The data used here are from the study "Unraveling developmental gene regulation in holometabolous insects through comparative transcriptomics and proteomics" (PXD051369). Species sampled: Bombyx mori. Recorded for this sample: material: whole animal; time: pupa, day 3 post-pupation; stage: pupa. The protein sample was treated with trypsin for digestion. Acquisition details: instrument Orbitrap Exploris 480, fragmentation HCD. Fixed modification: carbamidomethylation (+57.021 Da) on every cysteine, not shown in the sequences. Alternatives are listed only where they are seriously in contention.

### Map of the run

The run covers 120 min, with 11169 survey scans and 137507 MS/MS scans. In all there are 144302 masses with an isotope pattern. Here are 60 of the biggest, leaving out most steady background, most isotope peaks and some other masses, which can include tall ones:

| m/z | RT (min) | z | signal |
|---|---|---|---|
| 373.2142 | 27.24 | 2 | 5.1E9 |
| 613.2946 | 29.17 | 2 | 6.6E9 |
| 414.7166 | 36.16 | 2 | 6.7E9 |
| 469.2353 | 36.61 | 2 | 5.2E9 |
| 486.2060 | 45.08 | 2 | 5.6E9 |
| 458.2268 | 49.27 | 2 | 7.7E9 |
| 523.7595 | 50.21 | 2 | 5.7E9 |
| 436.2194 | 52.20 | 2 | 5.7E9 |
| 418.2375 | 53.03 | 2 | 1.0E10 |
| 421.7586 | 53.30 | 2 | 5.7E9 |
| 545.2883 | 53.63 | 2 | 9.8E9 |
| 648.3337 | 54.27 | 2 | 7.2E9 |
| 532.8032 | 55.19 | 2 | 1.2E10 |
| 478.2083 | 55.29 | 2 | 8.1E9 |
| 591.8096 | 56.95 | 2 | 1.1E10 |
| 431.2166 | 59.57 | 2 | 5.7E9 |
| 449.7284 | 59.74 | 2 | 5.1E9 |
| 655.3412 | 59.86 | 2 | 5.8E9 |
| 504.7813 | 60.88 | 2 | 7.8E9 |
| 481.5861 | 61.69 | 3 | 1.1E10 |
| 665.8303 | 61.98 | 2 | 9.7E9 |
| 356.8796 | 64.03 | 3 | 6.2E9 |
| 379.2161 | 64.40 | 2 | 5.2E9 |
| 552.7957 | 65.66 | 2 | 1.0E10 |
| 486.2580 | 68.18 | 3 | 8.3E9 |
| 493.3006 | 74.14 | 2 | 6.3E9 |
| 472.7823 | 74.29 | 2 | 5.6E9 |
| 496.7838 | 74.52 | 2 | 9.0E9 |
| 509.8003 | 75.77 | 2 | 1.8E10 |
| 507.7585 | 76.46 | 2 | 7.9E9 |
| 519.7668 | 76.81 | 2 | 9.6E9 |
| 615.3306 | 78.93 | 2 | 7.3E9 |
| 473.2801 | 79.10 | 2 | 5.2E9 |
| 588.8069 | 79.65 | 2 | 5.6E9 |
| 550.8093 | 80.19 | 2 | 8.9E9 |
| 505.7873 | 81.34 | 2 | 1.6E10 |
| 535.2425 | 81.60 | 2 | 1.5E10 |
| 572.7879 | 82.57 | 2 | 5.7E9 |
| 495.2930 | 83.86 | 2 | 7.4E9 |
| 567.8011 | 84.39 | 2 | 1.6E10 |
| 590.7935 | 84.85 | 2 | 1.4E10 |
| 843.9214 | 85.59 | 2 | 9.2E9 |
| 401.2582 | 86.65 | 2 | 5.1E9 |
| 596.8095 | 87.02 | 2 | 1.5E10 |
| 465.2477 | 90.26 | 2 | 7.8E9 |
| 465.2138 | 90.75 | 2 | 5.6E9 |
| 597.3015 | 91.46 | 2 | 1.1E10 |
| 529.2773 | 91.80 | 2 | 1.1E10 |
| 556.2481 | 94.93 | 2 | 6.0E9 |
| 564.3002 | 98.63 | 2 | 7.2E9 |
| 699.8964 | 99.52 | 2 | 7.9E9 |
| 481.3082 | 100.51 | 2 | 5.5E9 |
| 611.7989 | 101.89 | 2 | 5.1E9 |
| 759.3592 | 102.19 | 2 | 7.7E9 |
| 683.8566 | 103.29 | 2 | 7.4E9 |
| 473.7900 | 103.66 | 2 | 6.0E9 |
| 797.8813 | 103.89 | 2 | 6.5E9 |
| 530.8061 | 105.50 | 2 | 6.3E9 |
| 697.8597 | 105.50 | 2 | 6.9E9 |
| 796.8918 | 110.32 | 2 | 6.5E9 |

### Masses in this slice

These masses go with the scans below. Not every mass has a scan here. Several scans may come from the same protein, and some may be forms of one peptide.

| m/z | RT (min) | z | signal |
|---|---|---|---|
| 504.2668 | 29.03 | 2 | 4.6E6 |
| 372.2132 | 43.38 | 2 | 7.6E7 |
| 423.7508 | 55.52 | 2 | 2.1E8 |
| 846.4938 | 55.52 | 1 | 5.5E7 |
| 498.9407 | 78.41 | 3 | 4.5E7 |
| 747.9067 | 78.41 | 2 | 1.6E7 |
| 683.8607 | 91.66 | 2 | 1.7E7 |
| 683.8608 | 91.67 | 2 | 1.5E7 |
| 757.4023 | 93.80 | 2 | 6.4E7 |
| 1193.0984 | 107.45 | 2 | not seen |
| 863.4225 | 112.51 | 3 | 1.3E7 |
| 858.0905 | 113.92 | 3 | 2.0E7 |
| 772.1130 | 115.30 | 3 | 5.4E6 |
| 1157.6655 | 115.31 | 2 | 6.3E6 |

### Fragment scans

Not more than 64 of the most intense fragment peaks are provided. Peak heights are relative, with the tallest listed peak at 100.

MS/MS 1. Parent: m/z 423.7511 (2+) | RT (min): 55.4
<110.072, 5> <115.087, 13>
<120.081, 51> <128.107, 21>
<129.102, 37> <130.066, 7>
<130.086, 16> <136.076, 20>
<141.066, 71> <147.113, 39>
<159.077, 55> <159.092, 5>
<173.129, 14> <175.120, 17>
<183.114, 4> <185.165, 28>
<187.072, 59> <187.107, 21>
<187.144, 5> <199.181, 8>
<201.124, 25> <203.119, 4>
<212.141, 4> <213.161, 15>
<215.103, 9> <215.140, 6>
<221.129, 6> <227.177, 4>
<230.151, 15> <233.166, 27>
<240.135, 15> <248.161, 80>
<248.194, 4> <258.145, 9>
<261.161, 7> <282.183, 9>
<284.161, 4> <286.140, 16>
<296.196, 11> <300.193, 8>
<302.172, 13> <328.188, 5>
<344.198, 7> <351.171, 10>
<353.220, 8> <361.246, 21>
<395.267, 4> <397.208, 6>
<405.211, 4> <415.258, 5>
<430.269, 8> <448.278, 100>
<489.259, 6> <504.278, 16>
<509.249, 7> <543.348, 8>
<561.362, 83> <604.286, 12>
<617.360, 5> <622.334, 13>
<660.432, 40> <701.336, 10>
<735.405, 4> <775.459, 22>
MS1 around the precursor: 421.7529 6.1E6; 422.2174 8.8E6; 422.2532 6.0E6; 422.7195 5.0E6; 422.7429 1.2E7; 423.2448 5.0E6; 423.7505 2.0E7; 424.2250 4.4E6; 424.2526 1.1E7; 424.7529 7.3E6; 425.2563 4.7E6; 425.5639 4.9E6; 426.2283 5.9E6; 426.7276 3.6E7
Top hit: ADVISLTK, high, 99%
From: Uncharacterized protein (101742472, A0A8R2ARY0)
Ions assigned:
| m/z | ion |
|---|---|
| 448.278 | y4 |
| 561.362 | y5 |
| 248.161 | y2 |
| 187.072 | b2 |
| 159.077 | a2 |
| 660.432 | y6 |
| 147.113 | y1 |
| 129.102 | y1-H2O |
| 185.165 | int(VI-CO) |
| 201.124 | int(IS) |
| 775.459 | y7 |
| 361.246 | y3 |
| 187.107 | int(DV-CO) |
| 286.140 | b3 |
| 130.086 | y1-NH3 |
| 213.161 | int(VI) |
| 230.151 | y2-H2O |
| 173.129 | int(IS-CO) |
| 302.172 | int(SLT) |
| 282.183 | int(VIS-H2O) |
| 215.103 | int(DV) |
| 258.145 | a3 |
| 300.193 | int(VIS) |
| 543.348 | y5-H2O |
| 430.269 | y4-H2O |
| 215.140 | int(LT) |
| 415.258 | int(ISLT) |
| 187.144 | int(LT-CO) |
| 328.188 | int(DVI) |
| 183.114 | int(IS-H2O) |
| 284.161 | int(SLT-H2O) |

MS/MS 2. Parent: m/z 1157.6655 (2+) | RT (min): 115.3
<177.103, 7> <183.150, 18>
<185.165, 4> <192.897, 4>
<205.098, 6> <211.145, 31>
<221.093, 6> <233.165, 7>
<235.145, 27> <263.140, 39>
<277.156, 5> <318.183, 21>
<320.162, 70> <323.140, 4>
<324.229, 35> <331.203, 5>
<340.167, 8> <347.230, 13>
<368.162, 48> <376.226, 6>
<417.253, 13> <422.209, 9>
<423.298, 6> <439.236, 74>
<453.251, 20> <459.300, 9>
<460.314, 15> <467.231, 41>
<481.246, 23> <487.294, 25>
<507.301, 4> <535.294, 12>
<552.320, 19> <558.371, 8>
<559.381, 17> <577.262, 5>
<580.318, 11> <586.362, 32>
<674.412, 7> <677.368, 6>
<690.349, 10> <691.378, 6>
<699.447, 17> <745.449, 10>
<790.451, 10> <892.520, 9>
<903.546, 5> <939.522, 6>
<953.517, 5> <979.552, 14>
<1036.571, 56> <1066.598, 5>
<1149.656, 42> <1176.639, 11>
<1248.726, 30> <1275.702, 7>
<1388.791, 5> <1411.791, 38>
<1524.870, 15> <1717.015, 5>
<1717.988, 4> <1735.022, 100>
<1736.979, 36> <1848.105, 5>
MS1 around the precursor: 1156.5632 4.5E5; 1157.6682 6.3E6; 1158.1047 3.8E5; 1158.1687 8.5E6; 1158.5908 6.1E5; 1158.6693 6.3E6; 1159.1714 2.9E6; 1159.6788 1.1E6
Top hit: VYGFIPLLYVIGSFADVLSLK, high, 99%
From: Uncharacterized protein (101742472, A0A8R2ARY0)
Ions assigned:
| m/z | ion |
|---|---|
| 1735.022 | y16 |
| 439.236 | a4 |
| 320.162 | b3 |
| 1036.571 | y10 |
| 368.162 | int(YGF) |
| 1149.656 | y11 |
| 467.231 | b4 |
| 263.140 | b2 |
| 1411.791 | y13 |
| 324.229 | int(IPL) |
| 586.362 | int(PLLYV) |
| 211.145 | int(IP) |
| 1248.726 | y12 |
| 235.145 | a2 |
| 487.294 | int(PLLY) |
| 481.246 | int(YGFI) |
| 318.183 | int(GFI) |
| 552.320 | a5 |
| 183.150 | int(IP-CO) |
| 559.381 | y5 |
| 699.447 | int(PLLYVI) |
| 460.314 | y4 |
| 1524.870 | y14 |
| 979.552 | y9 |
| 347.230 | y3 |
| 580.318 | b5 |
| 790.451 | b7 |
| 745.449 | y7 |
| 892.520 | y8 |
| 674.412 | y6 |
| 177.103 | int(GF-CO) |
| 221.093 | int(YG) |
| 376.226 | int(LYV) |
| 205.098 | int(GF) |
| 677.368 | b6 |
| 1848.105 | y17 |
| 1717.015 | y16-H2O |
| 277.156 | int(LY) |
| 903.546 | b8 |
| 1066.598 | b9 |
| 1717.988 | y16-NH3 |

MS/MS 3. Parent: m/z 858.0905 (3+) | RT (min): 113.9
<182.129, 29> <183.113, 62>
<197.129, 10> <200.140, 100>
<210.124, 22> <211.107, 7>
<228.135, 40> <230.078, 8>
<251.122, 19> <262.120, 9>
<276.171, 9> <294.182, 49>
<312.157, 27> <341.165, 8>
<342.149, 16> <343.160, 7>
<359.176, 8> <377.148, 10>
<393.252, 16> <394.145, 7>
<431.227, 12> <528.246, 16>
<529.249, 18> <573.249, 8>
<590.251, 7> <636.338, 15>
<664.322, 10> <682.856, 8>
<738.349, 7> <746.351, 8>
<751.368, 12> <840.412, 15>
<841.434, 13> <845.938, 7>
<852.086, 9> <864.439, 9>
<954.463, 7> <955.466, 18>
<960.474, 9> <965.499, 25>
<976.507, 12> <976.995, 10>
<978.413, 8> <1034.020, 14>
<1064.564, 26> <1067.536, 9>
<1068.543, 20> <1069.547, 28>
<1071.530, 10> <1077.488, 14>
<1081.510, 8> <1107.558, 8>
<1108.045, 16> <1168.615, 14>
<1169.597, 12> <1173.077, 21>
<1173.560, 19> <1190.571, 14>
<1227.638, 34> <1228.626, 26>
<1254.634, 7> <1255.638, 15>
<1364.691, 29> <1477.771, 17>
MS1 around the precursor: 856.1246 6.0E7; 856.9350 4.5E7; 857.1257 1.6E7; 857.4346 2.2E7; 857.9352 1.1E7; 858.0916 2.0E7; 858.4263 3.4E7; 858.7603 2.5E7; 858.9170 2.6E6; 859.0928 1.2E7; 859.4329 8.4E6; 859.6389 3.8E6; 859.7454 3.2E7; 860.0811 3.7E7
Top hit: QVMFDNFNVLHYVTLDNEVFK, high, 99%
From: Uncharacterized protein (101742472, A0A8R2ARY0)
Ions assigned:
| m/z | ion |
|---|---|
| 200.140 | a2 |
| 294.182 | y2 |
| 228.135 | b2 |
| 1227.638 | y10 |
| 1364.691 | y11 |
| 1064.564 | y9 |
| 965.499 | y8 |
| 210.124 | b2-H2O |
| 1173.077 | y19²⁺ |
| 1477.771 | y12 |
| 342.149 | b3-NH3 |
| 393.252 | y3 |
| 636.338 | y5 |
| 1034.020 | y17²⁺ |
| 1190.571 | b10-H2O |
| 1077.488 | b9-H2O |
| 751.368 | y6 |
| 976.507 | y16²⁺ |
| 197.129 | y3²⁺ |
| 664.322 | b11-H2O²⁺ |
| 377.148 | int(FDN) |
| 864.439 | y7 |
| 262.120 | int(NF) |
| 276.171 | y2-H2O |
| 852.086 | precursor-H2O³⁺ |
| 978.413 | b8-H2O |
| 1107.558 | y18²⁺ |
| 682.856 | y11²⁺ |
| 230.078 | int(DN) |
| 359.176 | b3 |
| 1081.510 | b18-H2O²⁺ |
| 341.165 | b3-H2O |
| 746.351 | b12-NH3²⁺ |
| 343.160 | int(LDN) |
| 845.938 | y14²⁺ |
| 394.145 | int(MFD) |
| 211.107 | b2-NH3 |

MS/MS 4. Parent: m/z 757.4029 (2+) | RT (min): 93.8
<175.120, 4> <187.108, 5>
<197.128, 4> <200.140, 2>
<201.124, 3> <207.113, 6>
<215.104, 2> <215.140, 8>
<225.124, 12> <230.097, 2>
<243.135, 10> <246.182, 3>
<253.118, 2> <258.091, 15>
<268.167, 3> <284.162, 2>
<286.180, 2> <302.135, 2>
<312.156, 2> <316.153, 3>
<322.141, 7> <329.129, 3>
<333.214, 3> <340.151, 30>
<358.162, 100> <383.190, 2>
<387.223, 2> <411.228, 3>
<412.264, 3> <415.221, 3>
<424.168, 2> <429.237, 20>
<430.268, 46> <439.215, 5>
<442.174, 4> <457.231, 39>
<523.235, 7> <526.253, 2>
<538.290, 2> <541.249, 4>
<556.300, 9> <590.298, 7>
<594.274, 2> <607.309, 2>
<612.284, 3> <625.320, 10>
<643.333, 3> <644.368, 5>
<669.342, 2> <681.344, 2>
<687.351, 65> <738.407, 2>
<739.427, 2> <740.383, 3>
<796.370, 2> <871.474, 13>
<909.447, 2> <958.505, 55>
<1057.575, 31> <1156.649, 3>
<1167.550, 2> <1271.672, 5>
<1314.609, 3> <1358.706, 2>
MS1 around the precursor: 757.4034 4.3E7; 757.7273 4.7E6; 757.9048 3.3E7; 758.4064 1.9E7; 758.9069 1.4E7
Top hit: no peptide assigned

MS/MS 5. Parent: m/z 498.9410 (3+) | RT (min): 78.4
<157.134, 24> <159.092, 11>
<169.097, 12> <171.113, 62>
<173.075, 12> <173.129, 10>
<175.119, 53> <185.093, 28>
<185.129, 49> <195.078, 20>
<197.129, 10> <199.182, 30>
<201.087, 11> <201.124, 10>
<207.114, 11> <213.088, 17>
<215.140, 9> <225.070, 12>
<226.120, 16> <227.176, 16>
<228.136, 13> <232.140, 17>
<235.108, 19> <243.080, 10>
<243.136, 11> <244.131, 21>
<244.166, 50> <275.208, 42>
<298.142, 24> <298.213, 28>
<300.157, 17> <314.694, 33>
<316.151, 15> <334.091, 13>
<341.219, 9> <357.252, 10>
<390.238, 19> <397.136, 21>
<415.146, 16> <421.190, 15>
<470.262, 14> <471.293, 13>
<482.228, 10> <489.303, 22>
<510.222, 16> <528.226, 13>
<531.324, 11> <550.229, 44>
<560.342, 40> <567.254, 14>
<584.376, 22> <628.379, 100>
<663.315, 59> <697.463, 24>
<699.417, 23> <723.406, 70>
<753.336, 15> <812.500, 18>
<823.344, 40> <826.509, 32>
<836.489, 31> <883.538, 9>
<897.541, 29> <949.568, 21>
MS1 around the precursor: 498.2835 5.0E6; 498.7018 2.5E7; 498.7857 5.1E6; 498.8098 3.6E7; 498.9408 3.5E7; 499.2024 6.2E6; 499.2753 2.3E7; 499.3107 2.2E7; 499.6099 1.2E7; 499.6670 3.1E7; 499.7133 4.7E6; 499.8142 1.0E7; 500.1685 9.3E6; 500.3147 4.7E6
Top hit: ETDSLLIYAVDKK, high, 99%
From: Uncharacterized protein (101742472, A0A8R2ARY0)
Ions assigned:
| m/z | ion |
|---|---|
| 723.406 | y6 |
| 275.208 | y2 |
| 560.342 | y5 |
| 836.489 | y7 |
| 298.142 | int(DSL-H2O) |
| 489.303 | y4 |
| 949.568 | y8 |
| 390.238 | y3 |
| 213.088 | b2-H2O |
| 415.146 | b4-H2O |
| 316.151 | int(DSL) |
| 528.226 | b5-H2O |
| 471.293 | y4-H2O |
Apparently also in the isolation window: VAEILNLPK, charge 2, m/z 498.81; its peaks: b2 171.113, y2 244.166, b3 300.157, y3 357.252, y5 584.376, y6 697.463, y7 826.509, y8 897.541

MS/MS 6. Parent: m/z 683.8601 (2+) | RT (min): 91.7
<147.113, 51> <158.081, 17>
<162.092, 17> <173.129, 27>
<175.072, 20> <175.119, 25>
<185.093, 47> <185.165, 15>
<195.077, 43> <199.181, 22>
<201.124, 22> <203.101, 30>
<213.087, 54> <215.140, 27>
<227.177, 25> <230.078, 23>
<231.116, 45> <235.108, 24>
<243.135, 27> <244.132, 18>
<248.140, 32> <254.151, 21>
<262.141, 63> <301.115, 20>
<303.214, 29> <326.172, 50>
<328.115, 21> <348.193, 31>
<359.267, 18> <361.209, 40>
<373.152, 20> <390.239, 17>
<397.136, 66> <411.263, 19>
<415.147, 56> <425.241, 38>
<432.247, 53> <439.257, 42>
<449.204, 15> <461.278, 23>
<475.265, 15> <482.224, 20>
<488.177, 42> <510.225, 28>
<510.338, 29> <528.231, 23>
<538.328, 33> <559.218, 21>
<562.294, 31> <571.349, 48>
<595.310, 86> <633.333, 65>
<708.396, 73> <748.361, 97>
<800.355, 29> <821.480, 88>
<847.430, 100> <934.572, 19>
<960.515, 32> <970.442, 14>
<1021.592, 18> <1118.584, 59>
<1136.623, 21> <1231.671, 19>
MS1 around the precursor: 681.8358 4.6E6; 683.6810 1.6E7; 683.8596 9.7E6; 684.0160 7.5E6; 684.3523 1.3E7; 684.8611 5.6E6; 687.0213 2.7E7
Against scan 5, the neutral mass is about 128.10 Da lighter. Moved by the same mass: that scan's y2 to 147.113 (y1 here), y3 to 262.141 (y2 here), y4 to 361.209 (y3 here), y5 to 432.247 (y4 here), y6 to 595.310 (y5 here).
Top hit: ETDSLLIYAVDK, high, 99%
From: Uncharacterized protein (101742472, A0A8R2ARY0)
Ions assigned:
| m/z | ion |
|---|---|
| 821.480 | y7 |
| 595.310 | y5 |
| 708.396 | y6 |
| 262.141 | y2 |
| 415.147 | b4-H2O |
| 213.087 | b2-H2O |
| 432.247 | y4 |
| 147.113 | y1 |
| 361.209 | y3 |
| 348.193 | int(IYA) |
| 203.101 | a2 |
| 461.278 | int(LIYA) |
| 528.231 | b5-H2O |
| 1136.623 | y10 |
| 328.115 | b3-H2O |
| 934.572 | y8 |
| 1021.592 | y9 |
| 244.132 | y2-H2O |
| 390.239 | int(LIY) |
| 449.204 | int(YAVD) |

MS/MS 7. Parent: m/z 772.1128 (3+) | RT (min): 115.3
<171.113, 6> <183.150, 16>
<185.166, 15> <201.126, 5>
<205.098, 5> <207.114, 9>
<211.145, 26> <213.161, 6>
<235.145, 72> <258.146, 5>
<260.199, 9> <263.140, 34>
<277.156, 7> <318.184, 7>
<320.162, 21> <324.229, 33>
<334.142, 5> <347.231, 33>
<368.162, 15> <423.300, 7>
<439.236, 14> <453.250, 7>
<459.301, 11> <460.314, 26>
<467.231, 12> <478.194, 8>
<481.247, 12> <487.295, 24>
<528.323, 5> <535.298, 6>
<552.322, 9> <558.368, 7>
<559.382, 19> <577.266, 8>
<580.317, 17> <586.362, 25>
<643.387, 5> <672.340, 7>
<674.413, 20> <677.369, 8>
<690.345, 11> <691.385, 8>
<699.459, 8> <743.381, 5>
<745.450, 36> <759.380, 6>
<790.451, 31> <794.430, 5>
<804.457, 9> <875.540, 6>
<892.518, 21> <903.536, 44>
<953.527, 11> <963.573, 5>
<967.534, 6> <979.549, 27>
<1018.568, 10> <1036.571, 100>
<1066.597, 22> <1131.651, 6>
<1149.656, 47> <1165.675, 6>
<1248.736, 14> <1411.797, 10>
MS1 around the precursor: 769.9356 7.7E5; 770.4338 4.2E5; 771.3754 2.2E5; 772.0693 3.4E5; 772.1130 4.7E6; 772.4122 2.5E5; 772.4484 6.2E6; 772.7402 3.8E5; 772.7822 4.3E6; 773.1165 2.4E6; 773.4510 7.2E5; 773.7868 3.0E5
The same neutral mass as scan 2, in a different charge state and at about the same time. Shared peaks include scan 2's y6, y7, y8, y9, y10, y11, y12 and y13.
Top hit: VYGFIPLLYVIGSFADVLSLK, high, 99%
From: Uncharacterized protein (101742472, A0A8R2ARY0)
Ions assigned:
| m/z | ion |
|---|---|
| 1036.571 | y10 |
| 235.145 | a2 |
| 1149.656 | y11 |
| 903.536 | b8 |
| 745.450 | y7 |
| 263.140 | b2 |
| 347.231 | y3 |
| 324.229 | int(IPL) |
| 790.451 | b7 |
| 979.549 | y9 |
| 460.314 | y4 |
| 211.145 | int(IP) |
| 586.362 | int(PLLYV) |
| 487.295 | int(PLLY) |
| 1066.597 | b9 |
| 892.518 | y8 |
| 320.162 | b3 |
| 674.413 | y6 |
| 559.382 | y5 |
| 580.317 | b5 |
| 183.150 | int(IP-CO) |
| 368.162 | int(YGF) |
| 185.166 | int(VI-CO) |
| 439.236 | a4 |
| 1248.736 | y12 |
| 481.247 | int(YGFI) |
| 467.231 | b4 |
| 1411.797 | y13 |
| 1018.568 | y10-H2O |
| 552.322 | a5 |
| 260.199 | y2 |
| 677.369 | b6 |
| 318.184 | int(GFI) |
| 277.156 | int(LY) |
| 213.161 | int(VI) |
| 875.540 | a8 |
| 1165.675 | b10 |
| 1131.651 | y11-H2O |
| 171.113 | int(IG) |
| 205.098 | int(GF) |
| 258.146 | int(IGS) |
| 334.142 | int(FAD) |
| 201.126 | int(LS) |

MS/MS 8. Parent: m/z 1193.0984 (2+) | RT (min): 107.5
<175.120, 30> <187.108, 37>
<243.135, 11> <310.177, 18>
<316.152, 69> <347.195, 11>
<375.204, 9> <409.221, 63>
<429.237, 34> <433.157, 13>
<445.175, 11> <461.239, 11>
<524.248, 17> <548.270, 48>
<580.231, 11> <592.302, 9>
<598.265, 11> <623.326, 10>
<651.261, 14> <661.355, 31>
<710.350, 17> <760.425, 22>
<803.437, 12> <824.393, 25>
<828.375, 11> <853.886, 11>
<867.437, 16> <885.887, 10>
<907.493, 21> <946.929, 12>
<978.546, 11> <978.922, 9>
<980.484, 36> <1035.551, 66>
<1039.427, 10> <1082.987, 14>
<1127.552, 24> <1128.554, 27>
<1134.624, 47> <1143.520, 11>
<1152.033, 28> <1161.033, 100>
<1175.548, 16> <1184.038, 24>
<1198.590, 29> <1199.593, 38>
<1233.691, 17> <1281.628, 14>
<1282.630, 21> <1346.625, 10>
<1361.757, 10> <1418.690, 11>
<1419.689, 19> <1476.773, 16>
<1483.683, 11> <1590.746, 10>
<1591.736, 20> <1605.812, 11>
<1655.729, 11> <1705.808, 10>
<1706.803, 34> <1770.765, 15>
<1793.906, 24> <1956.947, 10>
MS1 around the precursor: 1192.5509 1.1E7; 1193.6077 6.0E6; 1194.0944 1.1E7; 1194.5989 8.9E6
Top hit: SVELYSTEDQVVGAFVISNAEK, high, 99%
From: Uncharacterized protein (101742472, A0A8R2ARY0)
Ions assigned:
| m/z | ion |
|---|---|
| 316.152 | b3 |
| 1035.551 | y10 |
| 548.270 | y5 |
| 1134.624 | y11 |
| 187.108 | b2 |
| 429.237 | b4 |
| 661.355 | y6 |
| 1793.906 | y17 |
| 760.425 | y7 |
| 907.493 | y8 |
| 1233.691 | y12 |
| 1476.773 | y14 |
| 433.157 | int(STED) |
| 461.239 | y4 |
| 347.195 | y3 |
| 1605.812 | y15 |
| 1361.757 | y13 |
| 1956.947 | y18 |
| 592.302 | b5 |
| 375.204 | int(VGAF) |

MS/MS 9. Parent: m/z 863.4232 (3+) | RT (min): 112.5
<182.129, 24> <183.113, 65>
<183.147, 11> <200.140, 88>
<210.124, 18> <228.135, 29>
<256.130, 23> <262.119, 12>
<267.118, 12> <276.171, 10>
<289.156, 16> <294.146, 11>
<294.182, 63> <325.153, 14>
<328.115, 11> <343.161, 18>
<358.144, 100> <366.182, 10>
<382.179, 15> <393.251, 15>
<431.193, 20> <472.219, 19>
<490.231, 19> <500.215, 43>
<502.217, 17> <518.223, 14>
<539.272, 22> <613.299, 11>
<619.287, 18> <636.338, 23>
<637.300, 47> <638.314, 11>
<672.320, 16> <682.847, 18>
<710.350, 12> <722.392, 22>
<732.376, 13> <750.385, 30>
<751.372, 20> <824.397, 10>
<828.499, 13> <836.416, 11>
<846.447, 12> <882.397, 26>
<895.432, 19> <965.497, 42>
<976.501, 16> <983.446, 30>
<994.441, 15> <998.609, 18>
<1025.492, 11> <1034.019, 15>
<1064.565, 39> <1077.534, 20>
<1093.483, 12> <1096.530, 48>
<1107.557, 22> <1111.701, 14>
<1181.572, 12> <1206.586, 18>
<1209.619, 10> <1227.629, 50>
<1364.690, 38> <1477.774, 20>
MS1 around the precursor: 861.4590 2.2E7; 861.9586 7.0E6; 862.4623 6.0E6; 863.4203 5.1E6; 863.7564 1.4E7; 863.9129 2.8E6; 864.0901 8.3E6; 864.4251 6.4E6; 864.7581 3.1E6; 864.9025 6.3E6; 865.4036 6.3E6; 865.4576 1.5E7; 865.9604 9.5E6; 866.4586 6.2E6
Compared with scan 3, this peptide measures about 16.00 Da heavier. Shared peaks include scan 3's y9, y10, y11, y11²⁺, y12, y16²⁺, y17²⁺ and y18²⁺.
Top hit: QVM[Oxidation]FDNFNVLHYVTLDNEVFK, high, 99%
From: Uncharacterized protein (101742472, A0A8R2ARY0)
Ions assigned:
| m/z | ion |
|---|---|
| 358.144 | b3-NH3 |
| 200.140 | a2 |
| 294.182 | y2 |
| 1227.629 | y10 |
| 965.497 | y8 |
| 1064.565 | y9 |
| 1364.690 | y11 |
| 228.135 | b2 |
| 636.338 | y5 |
| 1107.557 | y18²⁺ |
| 1477.774 | y12 |
| 751.372 | y6 |
| 490.231 | int(NEVF) |
| 343.161 | int(LDN) |
| 682.847 | y11²⁺ |
| 210.124 | b2-H2O |
| 672.320 | b11-H2O²⁺ |
| 976.501 | y16²⁺ |
| 393.251 | y3 |
| 1034.019 | y17²⁺ |
| 262.119 | int(NF) |
| 1093.483 | b9-H2O |
| 1209.619 | y10-H2O |
| 276.171 | y2-H2O |

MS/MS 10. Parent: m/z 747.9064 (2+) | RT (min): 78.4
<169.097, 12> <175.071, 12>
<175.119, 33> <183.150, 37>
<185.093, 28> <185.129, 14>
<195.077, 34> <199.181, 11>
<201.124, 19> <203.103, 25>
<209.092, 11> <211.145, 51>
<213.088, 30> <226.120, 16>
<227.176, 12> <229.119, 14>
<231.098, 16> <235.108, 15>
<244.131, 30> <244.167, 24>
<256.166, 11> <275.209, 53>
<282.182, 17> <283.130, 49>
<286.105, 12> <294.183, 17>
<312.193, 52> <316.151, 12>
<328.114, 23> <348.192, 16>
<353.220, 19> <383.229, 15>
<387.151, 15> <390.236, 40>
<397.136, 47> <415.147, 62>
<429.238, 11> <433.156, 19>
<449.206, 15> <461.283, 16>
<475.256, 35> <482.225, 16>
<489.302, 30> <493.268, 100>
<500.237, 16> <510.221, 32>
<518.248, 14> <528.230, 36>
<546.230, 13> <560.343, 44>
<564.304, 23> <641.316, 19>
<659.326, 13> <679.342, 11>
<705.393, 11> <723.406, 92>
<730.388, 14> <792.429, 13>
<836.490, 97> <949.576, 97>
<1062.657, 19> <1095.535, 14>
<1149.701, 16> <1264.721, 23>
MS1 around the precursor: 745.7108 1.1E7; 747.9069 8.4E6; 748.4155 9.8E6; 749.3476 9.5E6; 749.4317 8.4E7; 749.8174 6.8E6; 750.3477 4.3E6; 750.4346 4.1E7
The same neutral mass as scan 5, at another charge and at about the same time. The peaks in common include that scan's y2, y3, y4, y5, y6, y7 and y8.
Top hit: ETDSLLIYAVDKK, high, 99%
From: Uncharacterized protein (101742472, A0A8R2ARY0)
Ions assigned:
| m/z | ion |
|---|---|
| 949.576 | y8 |
| 836.490 | y7 |
| 723.406 | y6 |
| 415.147 | b4-H2O |
| 275.209 | y2 |
| 560.343 | y5 |
| 390.236 | y3 |
| 528.230 | b5-H2O |
| 489.302 | y4 |
| 244.131 | int(DK) |
| 213.088 | b2-H2O |
| 203.103 | a2 |
| 1264.721 | y11 |
| 328.114 | b3-H2O |
| 433.156 | b4 |
| 641.316 | b6-H2O |
| 201.124 | int(SL) |
| 1062.657 | y9 |
| 231.098 | b2 |
| 1149.701 | y10 |
| 348.192 | int(IYA) |
| 449.206 | int(YAVD) |
| 235.108 | int(YA) |
| 659.326 | b6 |
| 316.151 | int(DSL) |
| 227.176 | int(LL) |
| 429.238 | int(DSLL) |
| 705.393 | y6-H2O |
| 199.181 | int(LL-CO) |

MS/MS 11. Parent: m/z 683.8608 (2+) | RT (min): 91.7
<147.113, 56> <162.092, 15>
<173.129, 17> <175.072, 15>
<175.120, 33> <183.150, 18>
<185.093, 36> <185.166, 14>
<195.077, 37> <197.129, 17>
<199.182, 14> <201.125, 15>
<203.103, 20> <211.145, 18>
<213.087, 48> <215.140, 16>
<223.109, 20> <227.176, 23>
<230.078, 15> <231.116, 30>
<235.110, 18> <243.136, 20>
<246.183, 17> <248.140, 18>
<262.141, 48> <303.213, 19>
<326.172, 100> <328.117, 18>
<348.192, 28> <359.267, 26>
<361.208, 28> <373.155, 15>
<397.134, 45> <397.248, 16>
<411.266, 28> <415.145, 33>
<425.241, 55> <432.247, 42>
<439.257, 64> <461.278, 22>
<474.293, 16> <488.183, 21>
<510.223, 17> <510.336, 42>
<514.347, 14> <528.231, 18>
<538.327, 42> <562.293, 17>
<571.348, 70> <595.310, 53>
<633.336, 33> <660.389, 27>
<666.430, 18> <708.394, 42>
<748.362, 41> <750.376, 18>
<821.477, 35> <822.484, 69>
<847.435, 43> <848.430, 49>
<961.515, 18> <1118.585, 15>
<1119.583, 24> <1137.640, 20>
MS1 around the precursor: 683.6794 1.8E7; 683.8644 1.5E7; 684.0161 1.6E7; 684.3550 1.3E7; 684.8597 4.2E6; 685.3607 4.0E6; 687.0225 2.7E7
Same precursor as scan 6 and at about the same time. Shared peaks include that scan's y1, y2, y3, y4, y5, y6 and y7.
Top hit: ETDSLLIYAVDK, high, 99%
From: Uncharacterized protein (101742472, A0A8R2ARY0)
Ions assigned:
| m/z | ion |
|---|---|
| 147.113 | y1 |
| 595.310 | y5 |
| 262.141 | y2 |
| 213.087 | b2-H2O |
| 432.247 | y4 |
| 708.394 | y6 |
| 821.477 | y7 |
| 415.145 | b4-H2O |
| 361.208 | y3 |
| 348.192 | int(IYA) |
| 461.278 | int(LIYA) |
| 203.103 | a2 |
| 528.231 | b5-H2O |
| 328.117 | b3-H2O |

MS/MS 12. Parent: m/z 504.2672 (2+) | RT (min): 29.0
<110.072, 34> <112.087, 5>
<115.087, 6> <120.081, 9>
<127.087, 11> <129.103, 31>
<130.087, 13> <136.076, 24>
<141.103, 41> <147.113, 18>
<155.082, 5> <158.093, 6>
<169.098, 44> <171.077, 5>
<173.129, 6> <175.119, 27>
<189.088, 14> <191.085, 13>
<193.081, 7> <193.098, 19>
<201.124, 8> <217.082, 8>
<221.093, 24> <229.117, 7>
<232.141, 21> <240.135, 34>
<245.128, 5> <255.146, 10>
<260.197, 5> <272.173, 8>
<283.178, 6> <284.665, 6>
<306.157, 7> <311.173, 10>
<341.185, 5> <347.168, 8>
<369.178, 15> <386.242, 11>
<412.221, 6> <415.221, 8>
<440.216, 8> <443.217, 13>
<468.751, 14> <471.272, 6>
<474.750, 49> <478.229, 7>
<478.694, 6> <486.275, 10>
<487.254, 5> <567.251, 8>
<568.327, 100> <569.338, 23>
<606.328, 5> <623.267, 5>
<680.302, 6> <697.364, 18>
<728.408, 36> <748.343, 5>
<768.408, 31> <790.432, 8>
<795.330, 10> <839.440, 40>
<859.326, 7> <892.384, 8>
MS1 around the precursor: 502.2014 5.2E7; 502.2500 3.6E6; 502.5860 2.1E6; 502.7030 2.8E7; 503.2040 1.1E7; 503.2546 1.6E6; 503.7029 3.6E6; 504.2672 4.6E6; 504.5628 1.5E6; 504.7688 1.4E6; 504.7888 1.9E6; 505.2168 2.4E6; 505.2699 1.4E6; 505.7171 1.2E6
Top hit: APAAEPGAAPR, high, 99%
From: RING-type E3 ubiquitin transferase (100862840, A0A8R2R8C1)
Ions assigned:
| m/z | ion |
|---|---|
| 568.327 | y6 |
| 169.098 | b2 |
| 141.103 | a2 |
| 839.440 | y9 |
| 240.135 | b3 |
| 768.408 | y8 |
| 175.119 | y1 |
| 697.364 | y7 |
| 369.178 | int(PAAE) |
| 468.751 | y10²⁺ |
| 127.087 | int(PG-CO) |
| 311.173 | b4 |
| 255.146 | y2-NH3 |
| 272.173 | y2 |
| 440.216 | b5 |
| 284.665 | y6²⁺ |
| 283.178 | a4 |
| 471.272 | y5 |
| 158.093 | y1-NH3 |
| 412.221 | a5 |
| 112.087 | Imm-R-NH3 |
| 155.082 | int(PG) |

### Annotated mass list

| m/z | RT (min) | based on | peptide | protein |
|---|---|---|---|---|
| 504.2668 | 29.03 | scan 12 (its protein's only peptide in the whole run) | APAAEPGAAPR | RING-type E3 ubiquitin transferase (A0A8R2R8C1) (rests on one peptide) |
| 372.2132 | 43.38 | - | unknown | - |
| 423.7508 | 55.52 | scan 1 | ADVISLTK | Uncharacterized protein (A0A8R2ARY0) |
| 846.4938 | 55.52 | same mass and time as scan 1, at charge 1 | ADVISLTK | Uncharacterized protein (A0A8R2ARY0) |
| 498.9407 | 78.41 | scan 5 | ETDSLLIYAVDKK | Uncharacterized protein (A0A8R2ARY0) |
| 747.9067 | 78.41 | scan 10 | ETDSLLIYAVDKK | Uncharacterized protein (A0A8R2ARY0) |
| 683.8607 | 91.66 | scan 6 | ETDSLLIYAVDK | Uncharacterized protein (A0A8R2ARY0) |
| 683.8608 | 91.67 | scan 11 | ETDSLLIYAVDK | Uncharacterized protein (A0A8R2ARY0) |
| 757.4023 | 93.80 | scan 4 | unknown | - |
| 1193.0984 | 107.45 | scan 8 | SVELYSTEDQVVGAFVISNAEK | Uncharacterized protein (A0A8R2ARY0) |
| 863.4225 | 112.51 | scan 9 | QVM[Oxidation]FDNFNVLHYVTLDNEVFK | Uncharacterized protein (A0A8R2ARY0) |
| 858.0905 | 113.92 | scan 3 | QVMFDNFNVLHYVTLDNEVFK | Uncharacterized protein (A0A8R2ARY0) |
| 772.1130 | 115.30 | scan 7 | VYGFIPLLYVIGSFADVLSLK | Uncharacterized protein (A0A8R2ARY0) |
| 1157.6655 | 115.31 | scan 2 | VYGFIPLLYVIGSFADVLSLK | Uncharacterized protein (A0A8R2ARY0) |

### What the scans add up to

- Scans 1, 2, 3, 5, 6, 7, 8, 9, 10 and 11: 6 peptides of Uncharacterized protein (101742472, A0A8R2ARY0). These scans cover residues 33-54, 129-136, 173-193 and 255-288 of its 289 residues.